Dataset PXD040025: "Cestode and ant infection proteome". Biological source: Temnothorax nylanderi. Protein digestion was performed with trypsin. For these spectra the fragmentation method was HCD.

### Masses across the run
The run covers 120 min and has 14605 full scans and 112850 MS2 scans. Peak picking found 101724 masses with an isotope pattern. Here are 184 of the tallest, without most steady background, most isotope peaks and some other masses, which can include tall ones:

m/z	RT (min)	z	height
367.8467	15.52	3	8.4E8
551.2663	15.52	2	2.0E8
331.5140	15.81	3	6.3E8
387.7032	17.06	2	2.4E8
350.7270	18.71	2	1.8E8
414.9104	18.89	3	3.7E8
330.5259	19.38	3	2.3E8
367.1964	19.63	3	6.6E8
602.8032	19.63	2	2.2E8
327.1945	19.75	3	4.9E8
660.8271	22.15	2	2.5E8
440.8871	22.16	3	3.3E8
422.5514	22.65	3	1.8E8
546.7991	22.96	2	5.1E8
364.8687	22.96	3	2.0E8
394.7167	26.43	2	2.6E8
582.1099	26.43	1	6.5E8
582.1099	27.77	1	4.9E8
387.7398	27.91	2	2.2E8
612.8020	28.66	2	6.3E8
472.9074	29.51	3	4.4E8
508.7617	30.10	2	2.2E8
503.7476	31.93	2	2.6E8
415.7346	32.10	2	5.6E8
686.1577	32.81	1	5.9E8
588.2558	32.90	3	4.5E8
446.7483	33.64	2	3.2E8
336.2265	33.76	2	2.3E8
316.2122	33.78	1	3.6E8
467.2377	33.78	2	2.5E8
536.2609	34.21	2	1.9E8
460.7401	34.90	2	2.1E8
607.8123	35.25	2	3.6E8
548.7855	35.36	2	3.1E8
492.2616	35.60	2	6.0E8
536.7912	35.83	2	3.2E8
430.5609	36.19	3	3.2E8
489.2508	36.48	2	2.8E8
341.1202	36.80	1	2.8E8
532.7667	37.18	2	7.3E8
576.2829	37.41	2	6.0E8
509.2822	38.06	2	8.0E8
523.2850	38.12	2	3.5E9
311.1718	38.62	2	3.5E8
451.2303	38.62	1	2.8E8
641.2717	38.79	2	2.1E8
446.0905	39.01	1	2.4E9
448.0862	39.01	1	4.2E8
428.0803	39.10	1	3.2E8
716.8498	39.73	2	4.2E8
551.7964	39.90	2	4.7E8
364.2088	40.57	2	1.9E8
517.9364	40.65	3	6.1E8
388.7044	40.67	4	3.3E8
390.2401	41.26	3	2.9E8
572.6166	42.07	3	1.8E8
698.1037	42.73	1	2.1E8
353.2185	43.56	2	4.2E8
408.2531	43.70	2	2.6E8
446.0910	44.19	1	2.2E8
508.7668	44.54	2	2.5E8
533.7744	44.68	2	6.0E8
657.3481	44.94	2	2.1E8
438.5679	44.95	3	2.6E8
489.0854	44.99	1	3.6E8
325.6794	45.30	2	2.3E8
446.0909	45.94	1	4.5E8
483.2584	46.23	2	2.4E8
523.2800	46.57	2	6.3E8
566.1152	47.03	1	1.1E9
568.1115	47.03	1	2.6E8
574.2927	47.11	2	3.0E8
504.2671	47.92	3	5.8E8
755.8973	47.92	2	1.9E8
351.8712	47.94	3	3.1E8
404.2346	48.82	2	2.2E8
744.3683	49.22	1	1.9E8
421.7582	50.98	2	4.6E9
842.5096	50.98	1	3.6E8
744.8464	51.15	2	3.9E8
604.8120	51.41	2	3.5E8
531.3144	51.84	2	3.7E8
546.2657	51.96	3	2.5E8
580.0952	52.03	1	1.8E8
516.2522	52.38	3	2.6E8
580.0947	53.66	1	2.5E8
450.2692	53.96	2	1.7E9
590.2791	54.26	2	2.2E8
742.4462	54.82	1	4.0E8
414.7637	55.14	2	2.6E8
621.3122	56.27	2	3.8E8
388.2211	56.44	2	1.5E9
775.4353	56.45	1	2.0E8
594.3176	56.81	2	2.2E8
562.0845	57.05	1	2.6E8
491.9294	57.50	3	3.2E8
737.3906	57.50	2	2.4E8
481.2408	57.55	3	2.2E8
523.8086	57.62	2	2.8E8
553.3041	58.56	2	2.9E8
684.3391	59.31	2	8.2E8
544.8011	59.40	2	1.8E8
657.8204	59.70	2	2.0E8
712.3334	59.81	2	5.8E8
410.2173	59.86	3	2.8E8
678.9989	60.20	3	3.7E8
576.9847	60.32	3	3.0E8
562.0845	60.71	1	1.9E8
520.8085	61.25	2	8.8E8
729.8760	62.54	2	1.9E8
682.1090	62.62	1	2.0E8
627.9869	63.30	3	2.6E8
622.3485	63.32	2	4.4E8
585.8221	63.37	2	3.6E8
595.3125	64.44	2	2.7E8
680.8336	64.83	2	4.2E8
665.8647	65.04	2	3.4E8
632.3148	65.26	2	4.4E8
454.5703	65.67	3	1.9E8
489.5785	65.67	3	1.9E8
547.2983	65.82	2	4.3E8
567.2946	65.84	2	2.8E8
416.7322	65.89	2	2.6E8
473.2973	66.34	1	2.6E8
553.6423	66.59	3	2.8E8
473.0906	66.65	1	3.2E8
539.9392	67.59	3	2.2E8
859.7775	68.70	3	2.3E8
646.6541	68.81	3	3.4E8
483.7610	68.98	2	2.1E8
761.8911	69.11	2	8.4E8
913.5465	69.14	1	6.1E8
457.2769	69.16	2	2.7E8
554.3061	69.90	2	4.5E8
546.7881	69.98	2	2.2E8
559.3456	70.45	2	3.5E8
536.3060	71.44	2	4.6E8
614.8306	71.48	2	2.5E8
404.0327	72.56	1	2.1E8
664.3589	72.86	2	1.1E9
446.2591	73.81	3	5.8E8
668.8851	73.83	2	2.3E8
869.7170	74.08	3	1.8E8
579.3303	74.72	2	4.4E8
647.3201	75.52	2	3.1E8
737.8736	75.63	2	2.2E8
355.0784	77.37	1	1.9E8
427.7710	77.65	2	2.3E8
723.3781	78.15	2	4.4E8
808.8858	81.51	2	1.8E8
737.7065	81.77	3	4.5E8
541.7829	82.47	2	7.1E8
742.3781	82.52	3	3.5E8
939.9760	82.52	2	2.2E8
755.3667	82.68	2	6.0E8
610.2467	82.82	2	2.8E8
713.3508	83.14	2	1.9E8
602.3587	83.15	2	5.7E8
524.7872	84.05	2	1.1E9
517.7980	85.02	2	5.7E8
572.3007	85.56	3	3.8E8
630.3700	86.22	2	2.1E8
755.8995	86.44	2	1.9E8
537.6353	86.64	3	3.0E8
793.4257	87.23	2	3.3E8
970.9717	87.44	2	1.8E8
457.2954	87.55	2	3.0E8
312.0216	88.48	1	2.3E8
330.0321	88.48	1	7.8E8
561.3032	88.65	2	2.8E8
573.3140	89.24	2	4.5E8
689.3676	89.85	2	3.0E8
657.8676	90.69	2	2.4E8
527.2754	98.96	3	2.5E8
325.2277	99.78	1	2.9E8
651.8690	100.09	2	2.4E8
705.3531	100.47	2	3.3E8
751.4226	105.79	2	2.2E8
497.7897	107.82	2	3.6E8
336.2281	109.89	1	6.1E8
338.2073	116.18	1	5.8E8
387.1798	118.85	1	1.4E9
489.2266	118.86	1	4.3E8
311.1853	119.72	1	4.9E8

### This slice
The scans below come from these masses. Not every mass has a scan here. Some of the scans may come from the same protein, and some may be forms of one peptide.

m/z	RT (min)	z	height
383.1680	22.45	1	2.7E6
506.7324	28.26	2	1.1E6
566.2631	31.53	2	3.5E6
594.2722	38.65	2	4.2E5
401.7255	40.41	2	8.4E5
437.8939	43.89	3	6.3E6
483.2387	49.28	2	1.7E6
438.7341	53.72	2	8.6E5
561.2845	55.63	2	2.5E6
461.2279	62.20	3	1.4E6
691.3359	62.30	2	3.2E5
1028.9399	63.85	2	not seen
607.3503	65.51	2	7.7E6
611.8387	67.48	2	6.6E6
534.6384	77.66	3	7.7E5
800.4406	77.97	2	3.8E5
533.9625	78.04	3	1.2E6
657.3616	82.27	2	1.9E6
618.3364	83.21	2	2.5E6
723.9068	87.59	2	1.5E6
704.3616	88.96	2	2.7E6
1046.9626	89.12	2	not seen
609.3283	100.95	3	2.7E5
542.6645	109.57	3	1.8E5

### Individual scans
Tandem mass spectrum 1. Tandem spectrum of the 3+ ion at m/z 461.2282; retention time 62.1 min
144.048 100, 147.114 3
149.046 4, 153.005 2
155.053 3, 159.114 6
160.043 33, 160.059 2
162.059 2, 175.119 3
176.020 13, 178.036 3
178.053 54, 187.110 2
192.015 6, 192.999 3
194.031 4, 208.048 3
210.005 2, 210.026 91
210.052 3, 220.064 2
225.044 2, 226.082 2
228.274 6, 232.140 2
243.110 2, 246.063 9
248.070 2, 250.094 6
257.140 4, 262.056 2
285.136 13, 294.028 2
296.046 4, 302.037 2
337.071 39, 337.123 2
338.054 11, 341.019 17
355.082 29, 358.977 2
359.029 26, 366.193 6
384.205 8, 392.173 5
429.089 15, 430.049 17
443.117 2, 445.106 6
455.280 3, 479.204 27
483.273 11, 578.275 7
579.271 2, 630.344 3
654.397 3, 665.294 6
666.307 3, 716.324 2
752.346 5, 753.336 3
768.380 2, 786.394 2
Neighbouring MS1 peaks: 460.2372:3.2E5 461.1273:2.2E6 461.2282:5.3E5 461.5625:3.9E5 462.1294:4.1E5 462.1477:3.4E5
Rank 1: HFVVFSSVSC[+57.0215]GR
Estimated probability: 99%
Fragment annotation: {"175.12": "y1", "232.14": "y2", "257.14": "a2", "285.14": "b2", "366.19": "b3-H2O", "384.21": "b3", "392.17": "y3", "455.28": "a4", "479.20": "y4", "483.27": "b4", "578.28": "y5", "630.34": "b5", "752.35": "y7", "786.39": "b7-H2O"}

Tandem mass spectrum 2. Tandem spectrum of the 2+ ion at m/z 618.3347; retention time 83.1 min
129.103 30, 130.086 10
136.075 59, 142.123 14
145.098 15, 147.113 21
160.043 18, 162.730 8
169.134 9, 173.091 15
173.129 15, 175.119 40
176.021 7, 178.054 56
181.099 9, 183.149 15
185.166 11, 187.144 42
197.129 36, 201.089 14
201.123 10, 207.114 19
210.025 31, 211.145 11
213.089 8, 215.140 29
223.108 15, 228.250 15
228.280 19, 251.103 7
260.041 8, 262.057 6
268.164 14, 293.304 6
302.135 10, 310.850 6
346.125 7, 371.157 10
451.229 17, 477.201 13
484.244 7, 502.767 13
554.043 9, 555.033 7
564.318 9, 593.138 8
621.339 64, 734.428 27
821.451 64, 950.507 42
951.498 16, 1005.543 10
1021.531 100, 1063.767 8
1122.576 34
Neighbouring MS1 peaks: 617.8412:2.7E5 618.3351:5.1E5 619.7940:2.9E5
Rank 1: ITAESIGLFER
Estimated probability: 99%
Fragment annotation: {"145.10": "internal TA-CO", "173.09": "internal TA", "173.13": "internal SI-CO", "175.12": "y1", "187.14": "a2", "197.13": "b2-H2O", "201.09": "internal AE", "201.12": "internal SI", "215.14": "b2", "268.16": "b3-H2O", "302.14": "internal TAE", "451.23": "y3", "484.24": "b5-H2O", "564.32": "y4", "621.34": "y5", "734.43": "y6", "821.45": "y7", "950.51": "y8", "1021.53": "y9", "1122.58": "y10"}

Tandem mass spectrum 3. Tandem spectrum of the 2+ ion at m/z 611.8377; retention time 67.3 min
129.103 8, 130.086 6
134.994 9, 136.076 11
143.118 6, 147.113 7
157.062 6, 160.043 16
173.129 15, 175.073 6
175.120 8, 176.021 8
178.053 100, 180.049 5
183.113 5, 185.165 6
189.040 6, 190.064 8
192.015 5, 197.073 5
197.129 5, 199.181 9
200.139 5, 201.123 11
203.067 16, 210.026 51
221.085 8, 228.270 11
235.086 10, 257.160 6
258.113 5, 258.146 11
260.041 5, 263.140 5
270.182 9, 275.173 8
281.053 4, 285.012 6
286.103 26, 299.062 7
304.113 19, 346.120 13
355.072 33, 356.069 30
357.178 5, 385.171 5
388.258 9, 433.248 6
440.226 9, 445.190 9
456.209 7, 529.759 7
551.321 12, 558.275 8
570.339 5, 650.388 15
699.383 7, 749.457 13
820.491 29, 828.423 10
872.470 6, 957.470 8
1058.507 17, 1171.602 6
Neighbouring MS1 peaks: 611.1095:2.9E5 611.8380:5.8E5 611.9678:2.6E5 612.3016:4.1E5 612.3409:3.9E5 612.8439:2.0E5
Rank 1: SDTVAVVYLQK
Estimated probability: 99%
Fragment annotation: {"129.10": "y1-H2O", "130.09": "y1-NH3", "136.08": "Y immonium", "147.11": "y1", "175.07": "a2", "203.07": "b2", "257.16": "y2-H2O", "258.15": "y2-NH3", "270.18": "internal VAV", "275.17": "y2", "286.10": "b3-H2O", "304.11": "b3", "385.17": "b4-H2O", "388.26": "y3", "433.25": "internal AVVY", "456.21": "b5-H2O", "551.32": "y4", "650.39": "y5", "749.46": "y6", "820.49": "y7"}

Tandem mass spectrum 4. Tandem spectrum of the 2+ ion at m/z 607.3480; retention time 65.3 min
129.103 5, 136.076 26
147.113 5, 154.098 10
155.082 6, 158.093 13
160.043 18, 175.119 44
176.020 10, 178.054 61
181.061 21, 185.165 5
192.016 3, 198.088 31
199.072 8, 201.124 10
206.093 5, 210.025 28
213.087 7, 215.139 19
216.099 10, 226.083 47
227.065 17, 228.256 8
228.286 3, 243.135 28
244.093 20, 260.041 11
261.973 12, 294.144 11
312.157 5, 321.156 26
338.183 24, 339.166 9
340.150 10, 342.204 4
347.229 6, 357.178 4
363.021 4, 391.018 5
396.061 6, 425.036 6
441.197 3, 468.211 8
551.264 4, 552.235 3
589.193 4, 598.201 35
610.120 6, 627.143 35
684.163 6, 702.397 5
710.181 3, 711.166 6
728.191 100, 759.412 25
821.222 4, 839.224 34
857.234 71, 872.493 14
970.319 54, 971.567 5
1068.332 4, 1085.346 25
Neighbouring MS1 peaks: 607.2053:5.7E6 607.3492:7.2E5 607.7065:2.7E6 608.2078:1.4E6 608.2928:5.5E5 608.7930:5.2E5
Rank 1: ELVIGGTLQQR
Estimated probability: 50%
Fragment annotation: {"158.09": "y1-NH3", "175.12": "y1", "215.14": "a2", "243.14": "b2", "342.20": "b3", "702.40": "y6", "759.41": "y7", "872.49": "y8", "971.57": "y9"}

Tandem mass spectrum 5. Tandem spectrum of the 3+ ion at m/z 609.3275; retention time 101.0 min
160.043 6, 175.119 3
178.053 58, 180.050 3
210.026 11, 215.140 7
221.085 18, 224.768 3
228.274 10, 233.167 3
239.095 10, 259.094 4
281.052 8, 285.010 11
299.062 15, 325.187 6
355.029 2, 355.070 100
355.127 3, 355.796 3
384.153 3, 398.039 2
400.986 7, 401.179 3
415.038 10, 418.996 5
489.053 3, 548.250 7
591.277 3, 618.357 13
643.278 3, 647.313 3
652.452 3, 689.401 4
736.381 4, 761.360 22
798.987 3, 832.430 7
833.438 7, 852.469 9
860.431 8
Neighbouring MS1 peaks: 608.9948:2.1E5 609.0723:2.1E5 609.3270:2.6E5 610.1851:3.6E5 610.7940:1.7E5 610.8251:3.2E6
Rank 1: REDFVNVIYAPLNFK as its M+1 isotope
Estimated probability: 99%
Fragment annotation: {"384.15": "b3-NH3", "401.18": "b3", "548.25": "b4", "618.36": "y5", "647.31": "b5", "689.40": "y6", "761.36": "b6", "832.43": "a7", "833.44": "a7 13C", "852.47": "y7", "860.43": "b7"}

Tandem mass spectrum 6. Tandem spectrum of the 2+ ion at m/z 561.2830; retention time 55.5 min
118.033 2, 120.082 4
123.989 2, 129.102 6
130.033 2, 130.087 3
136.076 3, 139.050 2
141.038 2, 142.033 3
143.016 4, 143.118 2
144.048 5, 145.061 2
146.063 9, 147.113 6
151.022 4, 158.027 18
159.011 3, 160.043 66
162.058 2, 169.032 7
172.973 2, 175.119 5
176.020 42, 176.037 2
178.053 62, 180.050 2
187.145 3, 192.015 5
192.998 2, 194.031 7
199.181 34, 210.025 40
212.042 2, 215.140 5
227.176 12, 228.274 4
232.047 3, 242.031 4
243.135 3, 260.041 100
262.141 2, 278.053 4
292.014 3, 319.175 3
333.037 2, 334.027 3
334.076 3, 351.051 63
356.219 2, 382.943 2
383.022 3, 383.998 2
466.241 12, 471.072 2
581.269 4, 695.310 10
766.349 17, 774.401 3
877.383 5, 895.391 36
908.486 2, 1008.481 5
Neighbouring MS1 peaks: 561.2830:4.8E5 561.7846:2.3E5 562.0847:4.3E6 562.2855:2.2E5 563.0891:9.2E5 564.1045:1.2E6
Rank 1: LLEANDFSGR
Estimated probability: 99%
Fragment annotation: {"120.08": "F immonium", "175.12": "y1", "199.18": "a2", "227.18": "b2", "319.18": "y3", "356.22": "b3", "466.24": "y4", "581.27": "y5", "695.31": "y6", "766.35": "y7", "877.38": "y8-H2O", "895.39": "y8", "1008.48": "y9"}

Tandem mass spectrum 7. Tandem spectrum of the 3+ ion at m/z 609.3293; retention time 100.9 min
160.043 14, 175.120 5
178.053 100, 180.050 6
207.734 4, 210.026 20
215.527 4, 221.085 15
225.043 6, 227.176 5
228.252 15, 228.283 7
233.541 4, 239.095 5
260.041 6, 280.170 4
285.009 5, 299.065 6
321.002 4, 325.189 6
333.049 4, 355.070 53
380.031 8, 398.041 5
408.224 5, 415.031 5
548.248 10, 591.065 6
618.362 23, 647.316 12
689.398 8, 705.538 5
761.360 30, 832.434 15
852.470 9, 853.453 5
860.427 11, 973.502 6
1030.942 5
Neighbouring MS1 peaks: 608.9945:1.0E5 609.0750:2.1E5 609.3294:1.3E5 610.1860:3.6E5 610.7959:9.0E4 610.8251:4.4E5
Rank 1: REDFVNVIYAPLNFK as its M+1 isotope
Estimated probability: 99%
Fragment annotation: {"325.19": "internal PLN", "408.22": "y3", "548.25": "b4", "618.36": "y5", "647.32": "b5", "689.40": "y6", "761.36": "b6", "832.43": "a7", "852.47": "y7", "860.43": "b7"}

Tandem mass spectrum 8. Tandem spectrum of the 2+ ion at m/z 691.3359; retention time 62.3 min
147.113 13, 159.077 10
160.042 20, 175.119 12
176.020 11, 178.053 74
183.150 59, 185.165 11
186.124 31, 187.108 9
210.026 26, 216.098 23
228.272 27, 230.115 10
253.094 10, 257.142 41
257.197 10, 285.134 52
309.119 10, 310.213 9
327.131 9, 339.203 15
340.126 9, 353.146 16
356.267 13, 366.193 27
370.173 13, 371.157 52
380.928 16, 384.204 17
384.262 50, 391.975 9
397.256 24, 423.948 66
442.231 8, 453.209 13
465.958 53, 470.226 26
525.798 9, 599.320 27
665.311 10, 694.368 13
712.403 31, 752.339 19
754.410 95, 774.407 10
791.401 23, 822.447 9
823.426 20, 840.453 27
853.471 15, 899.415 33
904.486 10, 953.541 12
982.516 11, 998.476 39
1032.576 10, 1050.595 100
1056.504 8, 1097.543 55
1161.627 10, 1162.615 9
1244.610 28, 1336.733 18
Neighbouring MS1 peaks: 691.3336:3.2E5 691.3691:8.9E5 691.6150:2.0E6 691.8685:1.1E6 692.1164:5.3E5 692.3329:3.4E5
Same neutral mass as scan 1, at another charge and at about the same time. Recurring here: that scan's b2, b3, y1 and y7.
Rank 1: HFVVFSSVSC[+57.0215]GR
Estimated probability: 99%
Fragment annotation: {"175.12": "y1", "257.14": "a2", "285.13": "b2", "366.19": "b3-H2O", "384.20": "b3", "665.31": "y6", "752.34": "y7", "899.42": "y8", "998.48": "y9", "1097.54": "y10", "1244.61": "y11"}

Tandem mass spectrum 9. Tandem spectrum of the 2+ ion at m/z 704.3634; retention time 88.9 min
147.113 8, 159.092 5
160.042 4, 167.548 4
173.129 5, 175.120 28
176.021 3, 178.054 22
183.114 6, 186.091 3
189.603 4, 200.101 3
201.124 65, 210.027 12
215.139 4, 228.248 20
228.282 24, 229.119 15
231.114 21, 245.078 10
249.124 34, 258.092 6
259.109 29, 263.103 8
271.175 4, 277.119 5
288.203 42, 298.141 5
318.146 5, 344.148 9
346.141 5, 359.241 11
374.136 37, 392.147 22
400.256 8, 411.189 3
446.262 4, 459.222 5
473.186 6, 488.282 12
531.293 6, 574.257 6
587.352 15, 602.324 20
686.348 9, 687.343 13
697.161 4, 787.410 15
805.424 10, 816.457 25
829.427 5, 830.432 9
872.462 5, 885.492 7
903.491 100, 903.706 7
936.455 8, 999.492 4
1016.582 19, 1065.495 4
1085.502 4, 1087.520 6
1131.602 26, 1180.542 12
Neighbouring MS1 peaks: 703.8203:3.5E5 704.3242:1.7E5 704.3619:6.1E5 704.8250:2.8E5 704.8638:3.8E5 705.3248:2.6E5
Rank 1: EFDISLTAQDIR
Estimated probability: 99%
Fragment annotation: {"173.13": "internal IS-CO", "175.12": "y1", "183.11": "internal IS-H2O", "201.12": "internal IS", "215.14": "internal LT", "229.12": "internal DI", "249.12": "a2", "259.11": "b2-H2O", "263.10": "internal FD", "271.18": "y2-NH3", "277.12": "b2", "288.20": "y2", "374.14": "b3-H2O", "392.15": "b3", "531.29": "y4", "574.26": "b5-H2O", "602.32": "y5", "686.35": "y6-NH3", "687.34": "b6-H2O", "816.46": "y7", "885.49": "y8-H2O", "903.49": "y8", "1016.58": "y9", "1131.60": "y10"}

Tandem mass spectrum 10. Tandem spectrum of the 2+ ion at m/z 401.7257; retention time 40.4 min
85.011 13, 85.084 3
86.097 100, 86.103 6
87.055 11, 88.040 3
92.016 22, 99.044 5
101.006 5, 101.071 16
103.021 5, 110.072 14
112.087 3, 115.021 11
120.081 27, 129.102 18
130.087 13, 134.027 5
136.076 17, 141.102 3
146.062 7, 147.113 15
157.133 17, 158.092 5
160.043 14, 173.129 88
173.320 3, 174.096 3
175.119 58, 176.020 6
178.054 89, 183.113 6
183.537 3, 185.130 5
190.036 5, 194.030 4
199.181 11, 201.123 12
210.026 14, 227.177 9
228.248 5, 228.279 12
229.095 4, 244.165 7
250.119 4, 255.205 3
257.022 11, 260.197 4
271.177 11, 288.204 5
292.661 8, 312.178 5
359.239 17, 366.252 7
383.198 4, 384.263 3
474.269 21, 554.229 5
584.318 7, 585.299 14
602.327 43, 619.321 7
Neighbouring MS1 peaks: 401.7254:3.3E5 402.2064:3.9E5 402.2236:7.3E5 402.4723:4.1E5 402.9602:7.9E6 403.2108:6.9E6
Rank 1: SLQDAIR
Estimated probability: 99%
Fragment annotation: {"86.10": "L/I immonium", "88.04": "D immonium", "101.07": "Q immonium", "112.09": "R-NH3 immonium", "157.13": "internal AI-CO", "158.09": "y1-NH3", "173.13": "a2", "175.12": "y1", "183.11": "b2-H2O", "185.13": "internal AI", "201.12": "b2", "271.18": "y2-NH3", "288.20": "y2", "292.66": "y5-H2O^2+", "359.24": "y3", "474.27": "y4", "584.32": "y5-H2O", "585.30": "y5-NH3", "602.33": "y5"}

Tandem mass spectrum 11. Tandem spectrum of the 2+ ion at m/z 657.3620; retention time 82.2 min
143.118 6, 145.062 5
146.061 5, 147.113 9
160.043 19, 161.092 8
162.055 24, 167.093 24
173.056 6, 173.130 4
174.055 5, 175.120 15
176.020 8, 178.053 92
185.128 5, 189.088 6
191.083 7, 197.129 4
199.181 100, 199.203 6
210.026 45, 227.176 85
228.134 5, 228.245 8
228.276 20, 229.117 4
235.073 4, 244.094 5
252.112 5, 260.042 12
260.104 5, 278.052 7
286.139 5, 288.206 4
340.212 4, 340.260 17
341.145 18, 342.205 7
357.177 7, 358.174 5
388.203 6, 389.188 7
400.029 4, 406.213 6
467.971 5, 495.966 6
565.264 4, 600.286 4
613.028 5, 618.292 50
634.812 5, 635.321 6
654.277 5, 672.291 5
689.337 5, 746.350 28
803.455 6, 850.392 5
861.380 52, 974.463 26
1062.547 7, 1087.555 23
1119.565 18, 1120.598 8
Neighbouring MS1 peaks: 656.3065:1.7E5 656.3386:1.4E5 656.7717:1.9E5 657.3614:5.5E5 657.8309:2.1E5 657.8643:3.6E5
Rank 1: LILIDGAPDQMK
Estimated probability: 99%
Fragment annotation: {"145.06": "internal DG-CO", "147.11": "y1", "173.06": "internal DG", "199.18": "a2", "227.18": "b2", "229.12": "internal ID", "244.09": "internal DQ", "286.14": "internal IDG", "340.26": "b3", "341.15": "internal PDQ", "342.21": "internal LID", "357.18": "internal IDGA", "388.20": "y3-H2O", "389.19": "y3-NH3", "406.21": "y3", "600.29": "y5-H2O", "618.29": "y5", "689.34": "y6", "746.35": "y7", "861.38": "y8", "974.46": "y9", "1087.56": "y10"}

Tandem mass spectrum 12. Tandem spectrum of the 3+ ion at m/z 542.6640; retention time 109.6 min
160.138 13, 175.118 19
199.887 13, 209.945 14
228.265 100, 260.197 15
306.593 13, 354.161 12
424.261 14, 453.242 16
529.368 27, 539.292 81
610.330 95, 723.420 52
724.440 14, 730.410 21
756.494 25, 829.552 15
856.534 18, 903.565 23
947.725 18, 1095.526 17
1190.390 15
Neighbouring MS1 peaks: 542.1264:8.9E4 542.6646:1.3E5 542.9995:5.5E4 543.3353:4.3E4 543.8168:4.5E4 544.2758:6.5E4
Rank 1: RAPVDAIFNLAVVLK
Estimated probability: 99%
Fragment annotation: {"260.20": "y2", "424.26": "b4", "529.37": "y5", "539.29": "b5", "610.33": "b6", "723.42": "b7", "756.49": "y7", "903.57": "y8"}

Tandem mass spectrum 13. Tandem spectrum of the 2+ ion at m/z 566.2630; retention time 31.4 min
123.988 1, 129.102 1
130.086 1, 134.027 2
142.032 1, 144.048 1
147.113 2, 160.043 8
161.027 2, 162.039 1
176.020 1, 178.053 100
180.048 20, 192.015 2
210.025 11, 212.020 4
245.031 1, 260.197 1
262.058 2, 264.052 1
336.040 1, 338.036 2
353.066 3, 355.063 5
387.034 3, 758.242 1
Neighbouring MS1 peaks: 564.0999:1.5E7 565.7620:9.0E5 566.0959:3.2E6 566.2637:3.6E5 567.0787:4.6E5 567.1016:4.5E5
Rank 1: HEDC[+57.0215]ESILK as its M+1 isotope
Estimated probability: 40%
Alternatives: HEDC[+57.0215]ESLLK as its M+1 isotope 40%
I/L variants: identical fragment masses.
Fragment annotation for the first candidate: {"129.10": "y1-H2O", "130.09": "y1-NH3", "147.11": "y1", "260.20": "y2", "758.24": "b6"}

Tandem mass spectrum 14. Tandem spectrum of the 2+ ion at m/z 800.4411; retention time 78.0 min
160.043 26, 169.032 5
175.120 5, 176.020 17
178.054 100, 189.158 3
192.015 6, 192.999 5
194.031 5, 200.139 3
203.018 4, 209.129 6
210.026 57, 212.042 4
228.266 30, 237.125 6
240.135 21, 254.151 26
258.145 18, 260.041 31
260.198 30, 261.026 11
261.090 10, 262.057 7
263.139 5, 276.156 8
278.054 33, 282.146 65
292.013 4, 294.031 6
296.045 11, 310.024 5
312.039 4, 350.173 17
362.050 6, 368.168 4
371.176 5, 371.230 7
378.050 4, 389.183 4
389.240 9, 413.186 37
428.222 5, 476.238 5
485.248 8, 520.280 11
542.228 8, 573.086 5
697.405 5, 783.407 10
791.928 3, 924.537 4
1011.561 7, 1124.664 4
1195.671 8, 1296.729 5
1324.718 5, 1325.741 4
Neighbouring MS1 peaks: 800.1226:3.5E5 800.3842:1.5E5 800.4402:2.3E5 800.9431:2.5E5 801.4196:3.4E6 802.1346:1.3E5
Rank 1: GRGVDIVLNSLAEEK
Estimated probability: 90%
Fragment annotation: {"258.15": "y2-H2O", "276.16": "y2", "476.24": "y4", "485.25": "b5", "697.41": "b7", "791.93": "parent-NH3^2+", "924.54": "b9", "1011.56": "b10", "1124.66": "b11", "1195.67": "b12", "1296.73": "a13", "1324.72": "b13"}

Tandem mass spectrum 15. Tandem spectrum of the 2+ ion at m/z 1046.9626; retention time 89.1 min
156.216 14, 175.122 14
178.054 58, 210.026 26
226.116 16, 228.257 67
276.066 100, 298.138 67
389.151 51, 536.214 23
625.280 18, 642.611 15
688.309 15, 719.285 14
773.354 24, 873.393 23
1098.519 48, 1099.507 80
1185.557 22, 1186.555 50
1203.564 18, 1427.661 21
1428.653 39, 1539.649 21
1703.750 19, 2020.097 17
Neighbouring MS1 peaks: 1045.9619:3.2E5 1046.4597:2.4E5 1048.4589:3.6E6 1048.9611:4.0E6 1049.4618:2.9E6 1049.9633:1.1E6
Rank 1: DC[+57.0215]IFQN[+0.9840]QSPQTFEDSFK as its M+1 isotope
Estimated probability: 35%
Alternatives: DC[+57.0215]IFQNQSPQTFEDSFK as its M+2 isotope 35%; DC[+57.0215]IFQNQ[+0.9840]SPQTFEDSFK as its M+1 isotope 10%
Either deamidation, or the instrument picked a heavier isotope.
Fragment annotation for the first candidate: {"276.07": "b2", "389.15": "b3", "536.21": "b4", "625.28": "y5", "873.39": "y7", "1098.52": "y9", "1185.56": "y10", "1186.56": "y10 13C", "1428.65": "y12", "1539.65": "y13-NH3", "1703.75": "y14"}

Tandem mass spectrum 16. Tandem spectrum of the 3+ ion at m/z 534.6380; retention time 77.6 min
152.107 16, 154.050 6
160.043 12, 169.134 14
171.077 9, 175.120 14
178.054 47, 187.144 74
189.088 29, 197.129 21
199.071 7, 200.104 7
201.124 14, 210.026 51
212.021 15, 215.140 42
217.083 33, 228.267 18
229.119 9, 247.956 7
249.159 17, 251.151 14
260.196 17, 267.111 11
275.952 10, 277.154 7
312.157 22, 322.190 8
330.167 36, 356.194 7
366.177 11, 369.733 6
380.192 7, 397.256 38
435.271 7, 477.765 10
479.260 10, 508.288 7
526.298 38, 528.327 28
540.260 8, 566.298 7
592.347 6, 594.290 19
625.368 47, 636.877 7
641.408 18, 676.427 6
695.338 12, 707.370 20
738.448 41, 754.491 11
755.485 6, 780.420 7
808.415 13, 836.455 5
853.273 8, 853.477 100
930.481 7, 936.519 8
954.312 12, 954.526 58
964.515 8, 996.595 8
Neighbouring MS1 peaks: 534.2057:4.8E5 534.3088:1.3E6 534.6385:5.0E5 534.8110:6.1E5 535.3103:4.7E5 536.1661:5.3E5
Rank 1: SEIYLNQILPQKR
Estimated probability: 99%
Fragment annotation: {"175.12": "y1", "189.09": "a2", "199.07": "b2-H2O", "217.08": "b2", "312.16": "b3-H2O", "330.17": "b3", "528.33": "y4", "636.88": "y10^2+", "641.41": "y5", "754.49": "y6", "996.60": "y8"}

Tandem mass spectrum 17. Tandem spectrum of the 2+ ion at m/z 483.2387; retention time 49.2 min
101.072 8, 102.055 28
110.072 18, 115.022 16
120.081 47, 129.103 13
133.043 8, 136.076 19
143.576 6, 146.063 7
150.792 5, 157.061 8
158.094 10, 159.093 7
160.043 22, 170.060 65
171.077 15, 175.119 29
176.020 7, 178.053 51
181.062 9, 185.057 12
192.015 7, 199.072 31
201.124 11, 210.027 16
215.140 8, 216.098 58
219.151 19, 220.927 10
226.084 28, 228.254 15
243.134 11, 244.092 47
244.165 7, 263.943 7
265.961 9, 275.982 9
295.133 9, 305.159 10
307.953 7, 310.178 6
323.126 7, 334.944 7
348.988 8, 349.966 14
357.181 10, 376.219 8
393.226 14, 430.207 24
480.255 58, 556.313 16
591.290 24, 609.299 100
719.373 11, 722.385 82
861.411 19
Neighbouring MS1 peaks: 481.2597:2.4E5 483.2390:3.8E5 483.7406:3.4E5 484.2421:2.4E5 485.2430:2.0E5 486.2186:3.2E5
Rank 1: NEIESAFR
Estimated probability: 99%
Fragment annotation: {"102.06": "E immonium", "120.08": "F immonium", "158.09": "y1-NH3", "175.12": "y1", "215.14": "internal EI-CO", "216.10": "a2", "226.08": "b2-H2O", "243.13": "internal EI", "244.09": "b2", "305.16": "y2-NH3", "357.18": "b3", "393.23": "y3", "480.26": "y4", "591.29": "y5-H2O", "609.30": "y5", "722.39": "y6"}

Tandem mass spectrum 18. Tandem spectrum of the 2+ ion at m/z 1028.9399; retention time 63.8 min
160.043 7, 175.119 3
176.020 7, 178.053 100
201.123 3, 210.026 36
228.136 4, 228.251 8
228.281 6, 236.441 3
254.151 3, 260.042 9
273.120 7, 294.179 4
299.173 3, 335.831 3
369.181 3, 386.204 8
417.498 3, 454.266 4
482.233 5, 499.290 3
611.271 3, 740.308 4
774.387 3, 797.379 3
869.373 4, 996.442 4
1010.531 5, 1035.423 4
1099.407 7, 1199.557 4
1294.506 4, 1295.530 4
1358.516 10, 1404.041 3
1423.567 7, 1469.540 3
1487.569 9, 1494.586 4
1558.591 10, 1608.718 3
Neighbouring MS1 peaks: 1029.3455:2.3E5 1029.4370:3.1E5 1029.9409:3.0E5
Rank 1: ISANLAEC[+57.0215]VDDEEEM[+15.9949]STK
Estimated probability: 99%
Fragment annotation: {"201.12": "b2", "254.15": "b3-H2O", "273.12": "internal SAN", "299.17": "internal ANL", "369.18": "b4-NH3", "386.20": "b4", "482.23": "y4", "499.29": "b5", "611.27": "y5", "740.31": "y6", "869.37": "y7", "1099.41": "y9", "1294.51": "y11-CH4SO", "1358.52": "y11", "1469.54": "y12-H2O", "1487.57": "y12", "1494.59": "y13-CH4SO", "1558.59": "y13"}

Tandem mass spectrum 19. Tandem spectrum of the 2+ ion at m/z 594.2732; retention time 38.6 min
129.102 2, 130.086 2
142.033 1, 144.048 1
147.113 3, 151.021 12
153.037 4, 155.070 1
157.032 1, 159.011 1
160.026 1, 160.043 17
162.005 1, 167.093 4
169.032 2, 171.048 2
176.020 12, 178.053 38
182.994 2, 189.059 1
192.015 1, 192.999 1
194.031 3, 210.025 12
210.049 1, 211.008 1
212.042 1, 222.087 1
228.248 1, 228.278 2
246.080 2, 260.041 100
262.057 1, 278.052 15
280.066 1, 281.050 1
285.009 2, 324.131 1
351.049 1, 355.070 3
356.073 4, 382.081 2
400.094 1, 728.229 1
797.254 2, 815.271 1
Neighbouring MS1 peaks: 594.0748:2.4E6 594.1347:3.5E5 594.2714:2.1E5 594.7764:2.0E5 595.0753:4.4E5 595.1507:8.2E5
Rank 1: [+57.0215]-HEDC[+57.0215]ESILK
Estimated probability: 15%
Alternatives: [+57.0215]-HEDC[+57.0215]ESLLK 15%
I/L variants: identical fragment masses.
Fragment annotation for the first candidate: {"129.10": "y1-H2O", "130.09": "y1-NH3", "147.11": "y1", "167.09": "a1", "324.13": "b2", "728.23": "b5", "797.25": "b6-H2O", "815.27": "b6"}

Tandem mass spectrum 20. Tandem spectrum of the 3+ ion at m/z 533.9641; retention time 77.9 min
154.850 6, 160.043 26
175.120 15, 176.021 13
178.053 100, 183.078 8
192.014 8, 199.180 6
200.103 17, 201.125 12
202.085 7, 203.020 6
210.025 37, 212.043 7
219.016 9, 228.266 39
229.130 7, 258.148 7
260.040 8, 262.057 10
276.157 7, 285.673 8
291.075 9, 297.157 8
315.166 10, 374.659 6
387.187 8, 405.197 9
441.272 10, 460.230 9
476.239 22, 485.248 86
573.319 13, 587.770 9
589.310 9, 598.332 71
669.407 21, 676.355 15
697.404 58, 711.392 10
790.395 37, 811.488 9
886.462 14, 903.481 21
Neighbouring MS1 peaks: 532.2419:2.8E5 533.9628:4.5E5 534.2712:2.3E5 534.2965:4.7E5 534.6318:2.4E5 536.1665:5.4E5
The same neutral mass as scan 14, in a different charge state and at about the same time. Shared peaks include scan 14's b5, b7, y2 and y4.
Rank 1: GRGVDIVLNSLAEEK
Estimated probability: 99%
Fragment annotation: {"201.13": "internal SL", "202.09": "internal NS", "258.15": "y2-H2O", "276.16": "y2", "297.16": "internal LNS-H2O", "315.17": "internal LNS", "387.19": "y3-H2O", "405.20": "y3", "441.27": "internal DIVL", "476.24": "y4", "485.25": "b5", "589.31": "y5", "598.33": "b6", "669.41": "a7", "676.36": "y6", "697.40": "b7", "790.40": "y7", "886.46": "y8-NH3", "903.48": "y8"}

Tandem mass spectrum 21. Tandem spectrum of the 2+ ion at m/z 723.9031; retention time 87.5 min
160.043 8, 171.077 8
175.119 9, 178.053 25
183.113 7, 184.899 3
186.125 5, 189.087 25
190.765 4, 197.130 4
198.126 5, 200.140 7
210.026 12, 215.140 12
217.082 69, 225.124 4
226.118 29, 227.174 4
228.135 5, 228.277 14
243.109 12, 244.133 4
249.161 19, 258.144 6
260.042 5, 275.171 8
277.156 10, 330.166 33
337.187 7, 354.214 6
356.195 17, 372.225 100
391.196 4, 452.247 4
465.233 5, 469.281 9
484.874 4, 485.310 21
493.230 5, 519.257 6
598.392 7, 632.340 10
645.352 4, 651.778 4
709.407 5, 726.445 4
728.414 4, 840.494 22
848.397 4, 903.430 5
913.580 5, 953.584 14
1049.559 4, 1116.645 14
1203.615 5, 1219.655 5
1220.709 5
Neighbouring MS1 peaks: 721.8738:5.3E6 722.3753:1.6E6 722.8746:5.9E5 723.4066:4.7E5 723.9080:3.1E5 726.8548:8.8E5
Rank 1: SEIYLNQILPQK as its M+1 isotope
Estimated probability: 99%
Fragment annotation: {"189.09": "a2", "200.14": "internal LN-CO", "217.08": "b2", "226.12": "internal PQ", "227.17": "internal IL", "228.14": "internal LN", "243.11": "internal NQ", "249.16": "internal IY-CO", "258.14": "y2-NH3", "275.17": "y2", "277.16": "internal IY", "330.17": "b3", "354.21": "y3-H2O", "356.20": "internal LNQ", "372.23": "y3", "391.20": "internal YLN", "465.23": "a4", "469.28": "internal LNQI", "485.31": "y4", "493.23": "b4", "519.26": "internal YLNQ", "598.39": "y5", "726.45": "y6", "840.49": "y7", "953.58": "y8", "1116.65": "y9"}

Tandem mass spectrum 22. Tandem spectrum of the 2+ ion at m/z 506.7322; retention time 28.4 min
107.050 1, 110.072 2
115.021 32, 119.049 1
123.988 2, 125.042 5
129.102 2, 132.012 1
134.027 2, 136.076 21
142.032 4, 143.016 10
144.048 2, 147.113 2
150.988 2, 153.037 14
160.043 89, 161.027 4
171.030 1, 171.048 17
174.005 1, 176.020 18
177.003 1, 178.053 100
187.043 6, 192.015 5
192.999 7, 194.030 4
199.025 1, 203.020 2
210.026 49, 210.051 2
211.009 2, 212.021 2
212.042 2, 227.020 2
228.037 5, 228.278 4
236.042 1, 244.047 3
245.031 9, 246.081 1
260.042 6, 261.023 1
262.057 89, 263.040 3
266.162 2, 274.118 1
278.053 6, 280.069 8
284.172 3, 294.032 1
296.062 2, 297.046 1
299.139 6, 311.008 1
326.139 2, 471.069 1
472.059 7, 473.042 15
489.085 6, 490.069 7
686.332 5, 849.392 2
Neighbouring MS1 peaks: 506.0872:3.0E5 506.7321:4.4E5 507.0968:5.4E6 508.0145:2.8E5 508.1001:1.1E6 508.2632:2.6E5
Rank 1: YYC[+57.0215]LEHK
Estimated probability: 55%
Fragment annotation: {"110.07": "H immonium", "129.10": "y1-H2O", "136.08": "Y immonium", "147.11": "y1", "266.16": "y2-H2O", "284.17": "y2", "299.14": "a2", "686.33": "y5", "849.39": "y6"}

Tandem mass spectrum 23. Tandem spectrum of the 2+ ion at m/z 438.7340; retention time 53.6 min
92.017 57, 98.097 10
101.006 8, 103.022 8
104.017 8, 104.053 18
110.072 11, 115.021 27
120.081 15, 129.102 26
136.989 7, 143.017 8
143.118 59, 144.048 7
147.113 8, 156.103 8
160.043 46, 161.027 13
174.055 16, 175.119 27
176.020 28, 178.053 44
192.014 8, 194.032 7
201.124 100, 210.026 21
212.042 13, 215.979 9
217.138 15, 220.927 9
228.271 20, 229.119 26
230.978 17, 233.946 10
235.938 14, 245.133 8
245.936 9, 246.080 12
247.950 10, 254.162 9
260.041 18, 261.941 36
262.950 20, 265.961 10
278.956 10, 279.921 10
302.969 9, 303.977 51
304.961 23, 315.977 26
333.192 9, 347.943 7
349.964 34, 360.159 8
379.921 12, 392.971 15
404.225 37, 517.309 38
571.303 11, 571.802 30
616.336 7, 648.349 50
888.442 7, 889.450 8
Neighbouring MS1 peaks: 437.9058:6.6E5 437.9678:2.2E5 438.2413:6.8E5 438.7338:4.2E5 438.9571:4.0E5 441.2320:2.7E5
Rank 1: DIMIATGR
Estimated probability: 50%
Alternatives: DIMLATGR 50%
I/L variants: identical fragment masses.
Fragment annotation for the first candidate: {"104.05": "M immonium", "175.12": "y1", "201.12": "a2", "229.12": "b2", "333.19": "y3", "360.16": "b3", "404.23": "y4", "517.31": "y5", "648.35": "y6"}

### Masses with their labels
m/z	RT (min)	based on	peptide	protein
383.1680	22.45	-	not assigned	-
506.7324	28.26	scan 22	YYC[+57.0215]LEHK (uncertain)	Fatty acid synthase (A0A4S2KL25), if the peptide is right
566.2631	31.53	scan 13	HEDC[+57.0215]ESILK as its M+1 isotope (only a guess)	Fatty acid synthase (A0A4S2KL25), if the peptide is right
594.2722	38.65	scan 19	[+57.0215]-HEDC[+57.0215]ESILK (only a guess)	Fatty acid synthase (A0A4S2KL25), if the peptide is right
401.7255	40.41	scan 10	SLQDAIR	Fatty acid synthase (A0A4S2KL25)
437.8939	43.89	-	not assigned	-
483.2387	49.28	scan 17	NEIESAFR	Fatty acid synthase (A0A4S2KL25)
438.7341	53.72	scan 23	DIMIATGR (I or L uncertain)	Fatty acid synthase (A0A4S2KL25)
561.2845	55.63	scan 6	LLEANDFSGR	Fatty acid synthase (A0A4S2KL25) (or a close relative)
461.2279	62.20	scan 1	HFVVFSSVSC[+57.0215]GR	Fatty acid synthase (A0A4S2KL25)
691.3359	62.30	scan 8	HFVVFSSVSC[+57.0215]GR	Fatty acid synthase (A0A4S2KL25)
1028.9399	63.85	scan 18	ISANLAEC[+57.0215]VDDEEEM[+15.9949]STK	Fatty acid synthase (A0A4S2KL25)
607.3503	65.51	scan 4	ELVIGGTLQQR (uncertain)	Fatty acid synthase (A0A4S2KL25), if the peptide is right
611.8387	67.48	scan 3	SDTVAVVYLQK	Fatty acid synthase (A0A4S2KL25)
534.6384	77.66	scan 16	SEIYLNQILPQKR	Fatty acid synthase (A0A4S2KL25)
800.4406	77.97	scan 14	GRGVDIVLNSLAEEK	Fatty acid synthase (A0A4S2KL25)
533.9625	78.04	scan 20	GRGVDIVLNSLAEEK	Fatty acid synthase (A0A4S2KL25)
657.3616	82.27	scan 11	LILIDGAPDQMK	Fatty acid synthase (A0A4S2KL25)
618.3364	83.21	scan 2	ITAESIGLFER	Fatty acid synthase (A0A4S2KL25)
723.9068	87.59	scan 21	SEIYLNQILPQK as its M+1 isotope	Fatty acid synthase (A0A4S2KL25)
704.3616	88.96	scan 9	EFDISLTAQDIR	Fatty acid synthase (A0A4S2KL25)
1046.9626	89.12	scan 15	DC[+57.0215]IFQN[+0.9840]QSPQTFEDSFK as its M+1 isotope (uncertain)	Fatty acid synthase (A0A4S2KL25)
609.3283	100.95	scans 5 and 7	REDFVNVIYAPLNFK as its M+1 isotope	Fatty acid synthase (A0A4S2KL25)
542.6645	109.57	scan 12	RAPVDAIFNLAVVLK	Fatty acid synthase (A0A4S2KL25)

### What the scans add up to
- Scans 1, 2, 3, 5, 6, 7, 8, 9, 10, 11, 12, 14, 15, 16, 17, 18, 20, 21 and 23: 16 peptides of Fatty acid synthase (DBV15_06603, A0A4S2KL25, Temnothorax longispinosus). These scans cover residues 1538-1552, 1634-1641, 1757-1788, 1810-1821, 1961-1972, 2116-2137, 2448-2458, 2497-2509, 2764-2781, 2921-2927 and 3230-3263 of its 4386 residues. 1 of the peptides could also come from a close relative. Scans 4, 13, 19 and 22 may belong here too.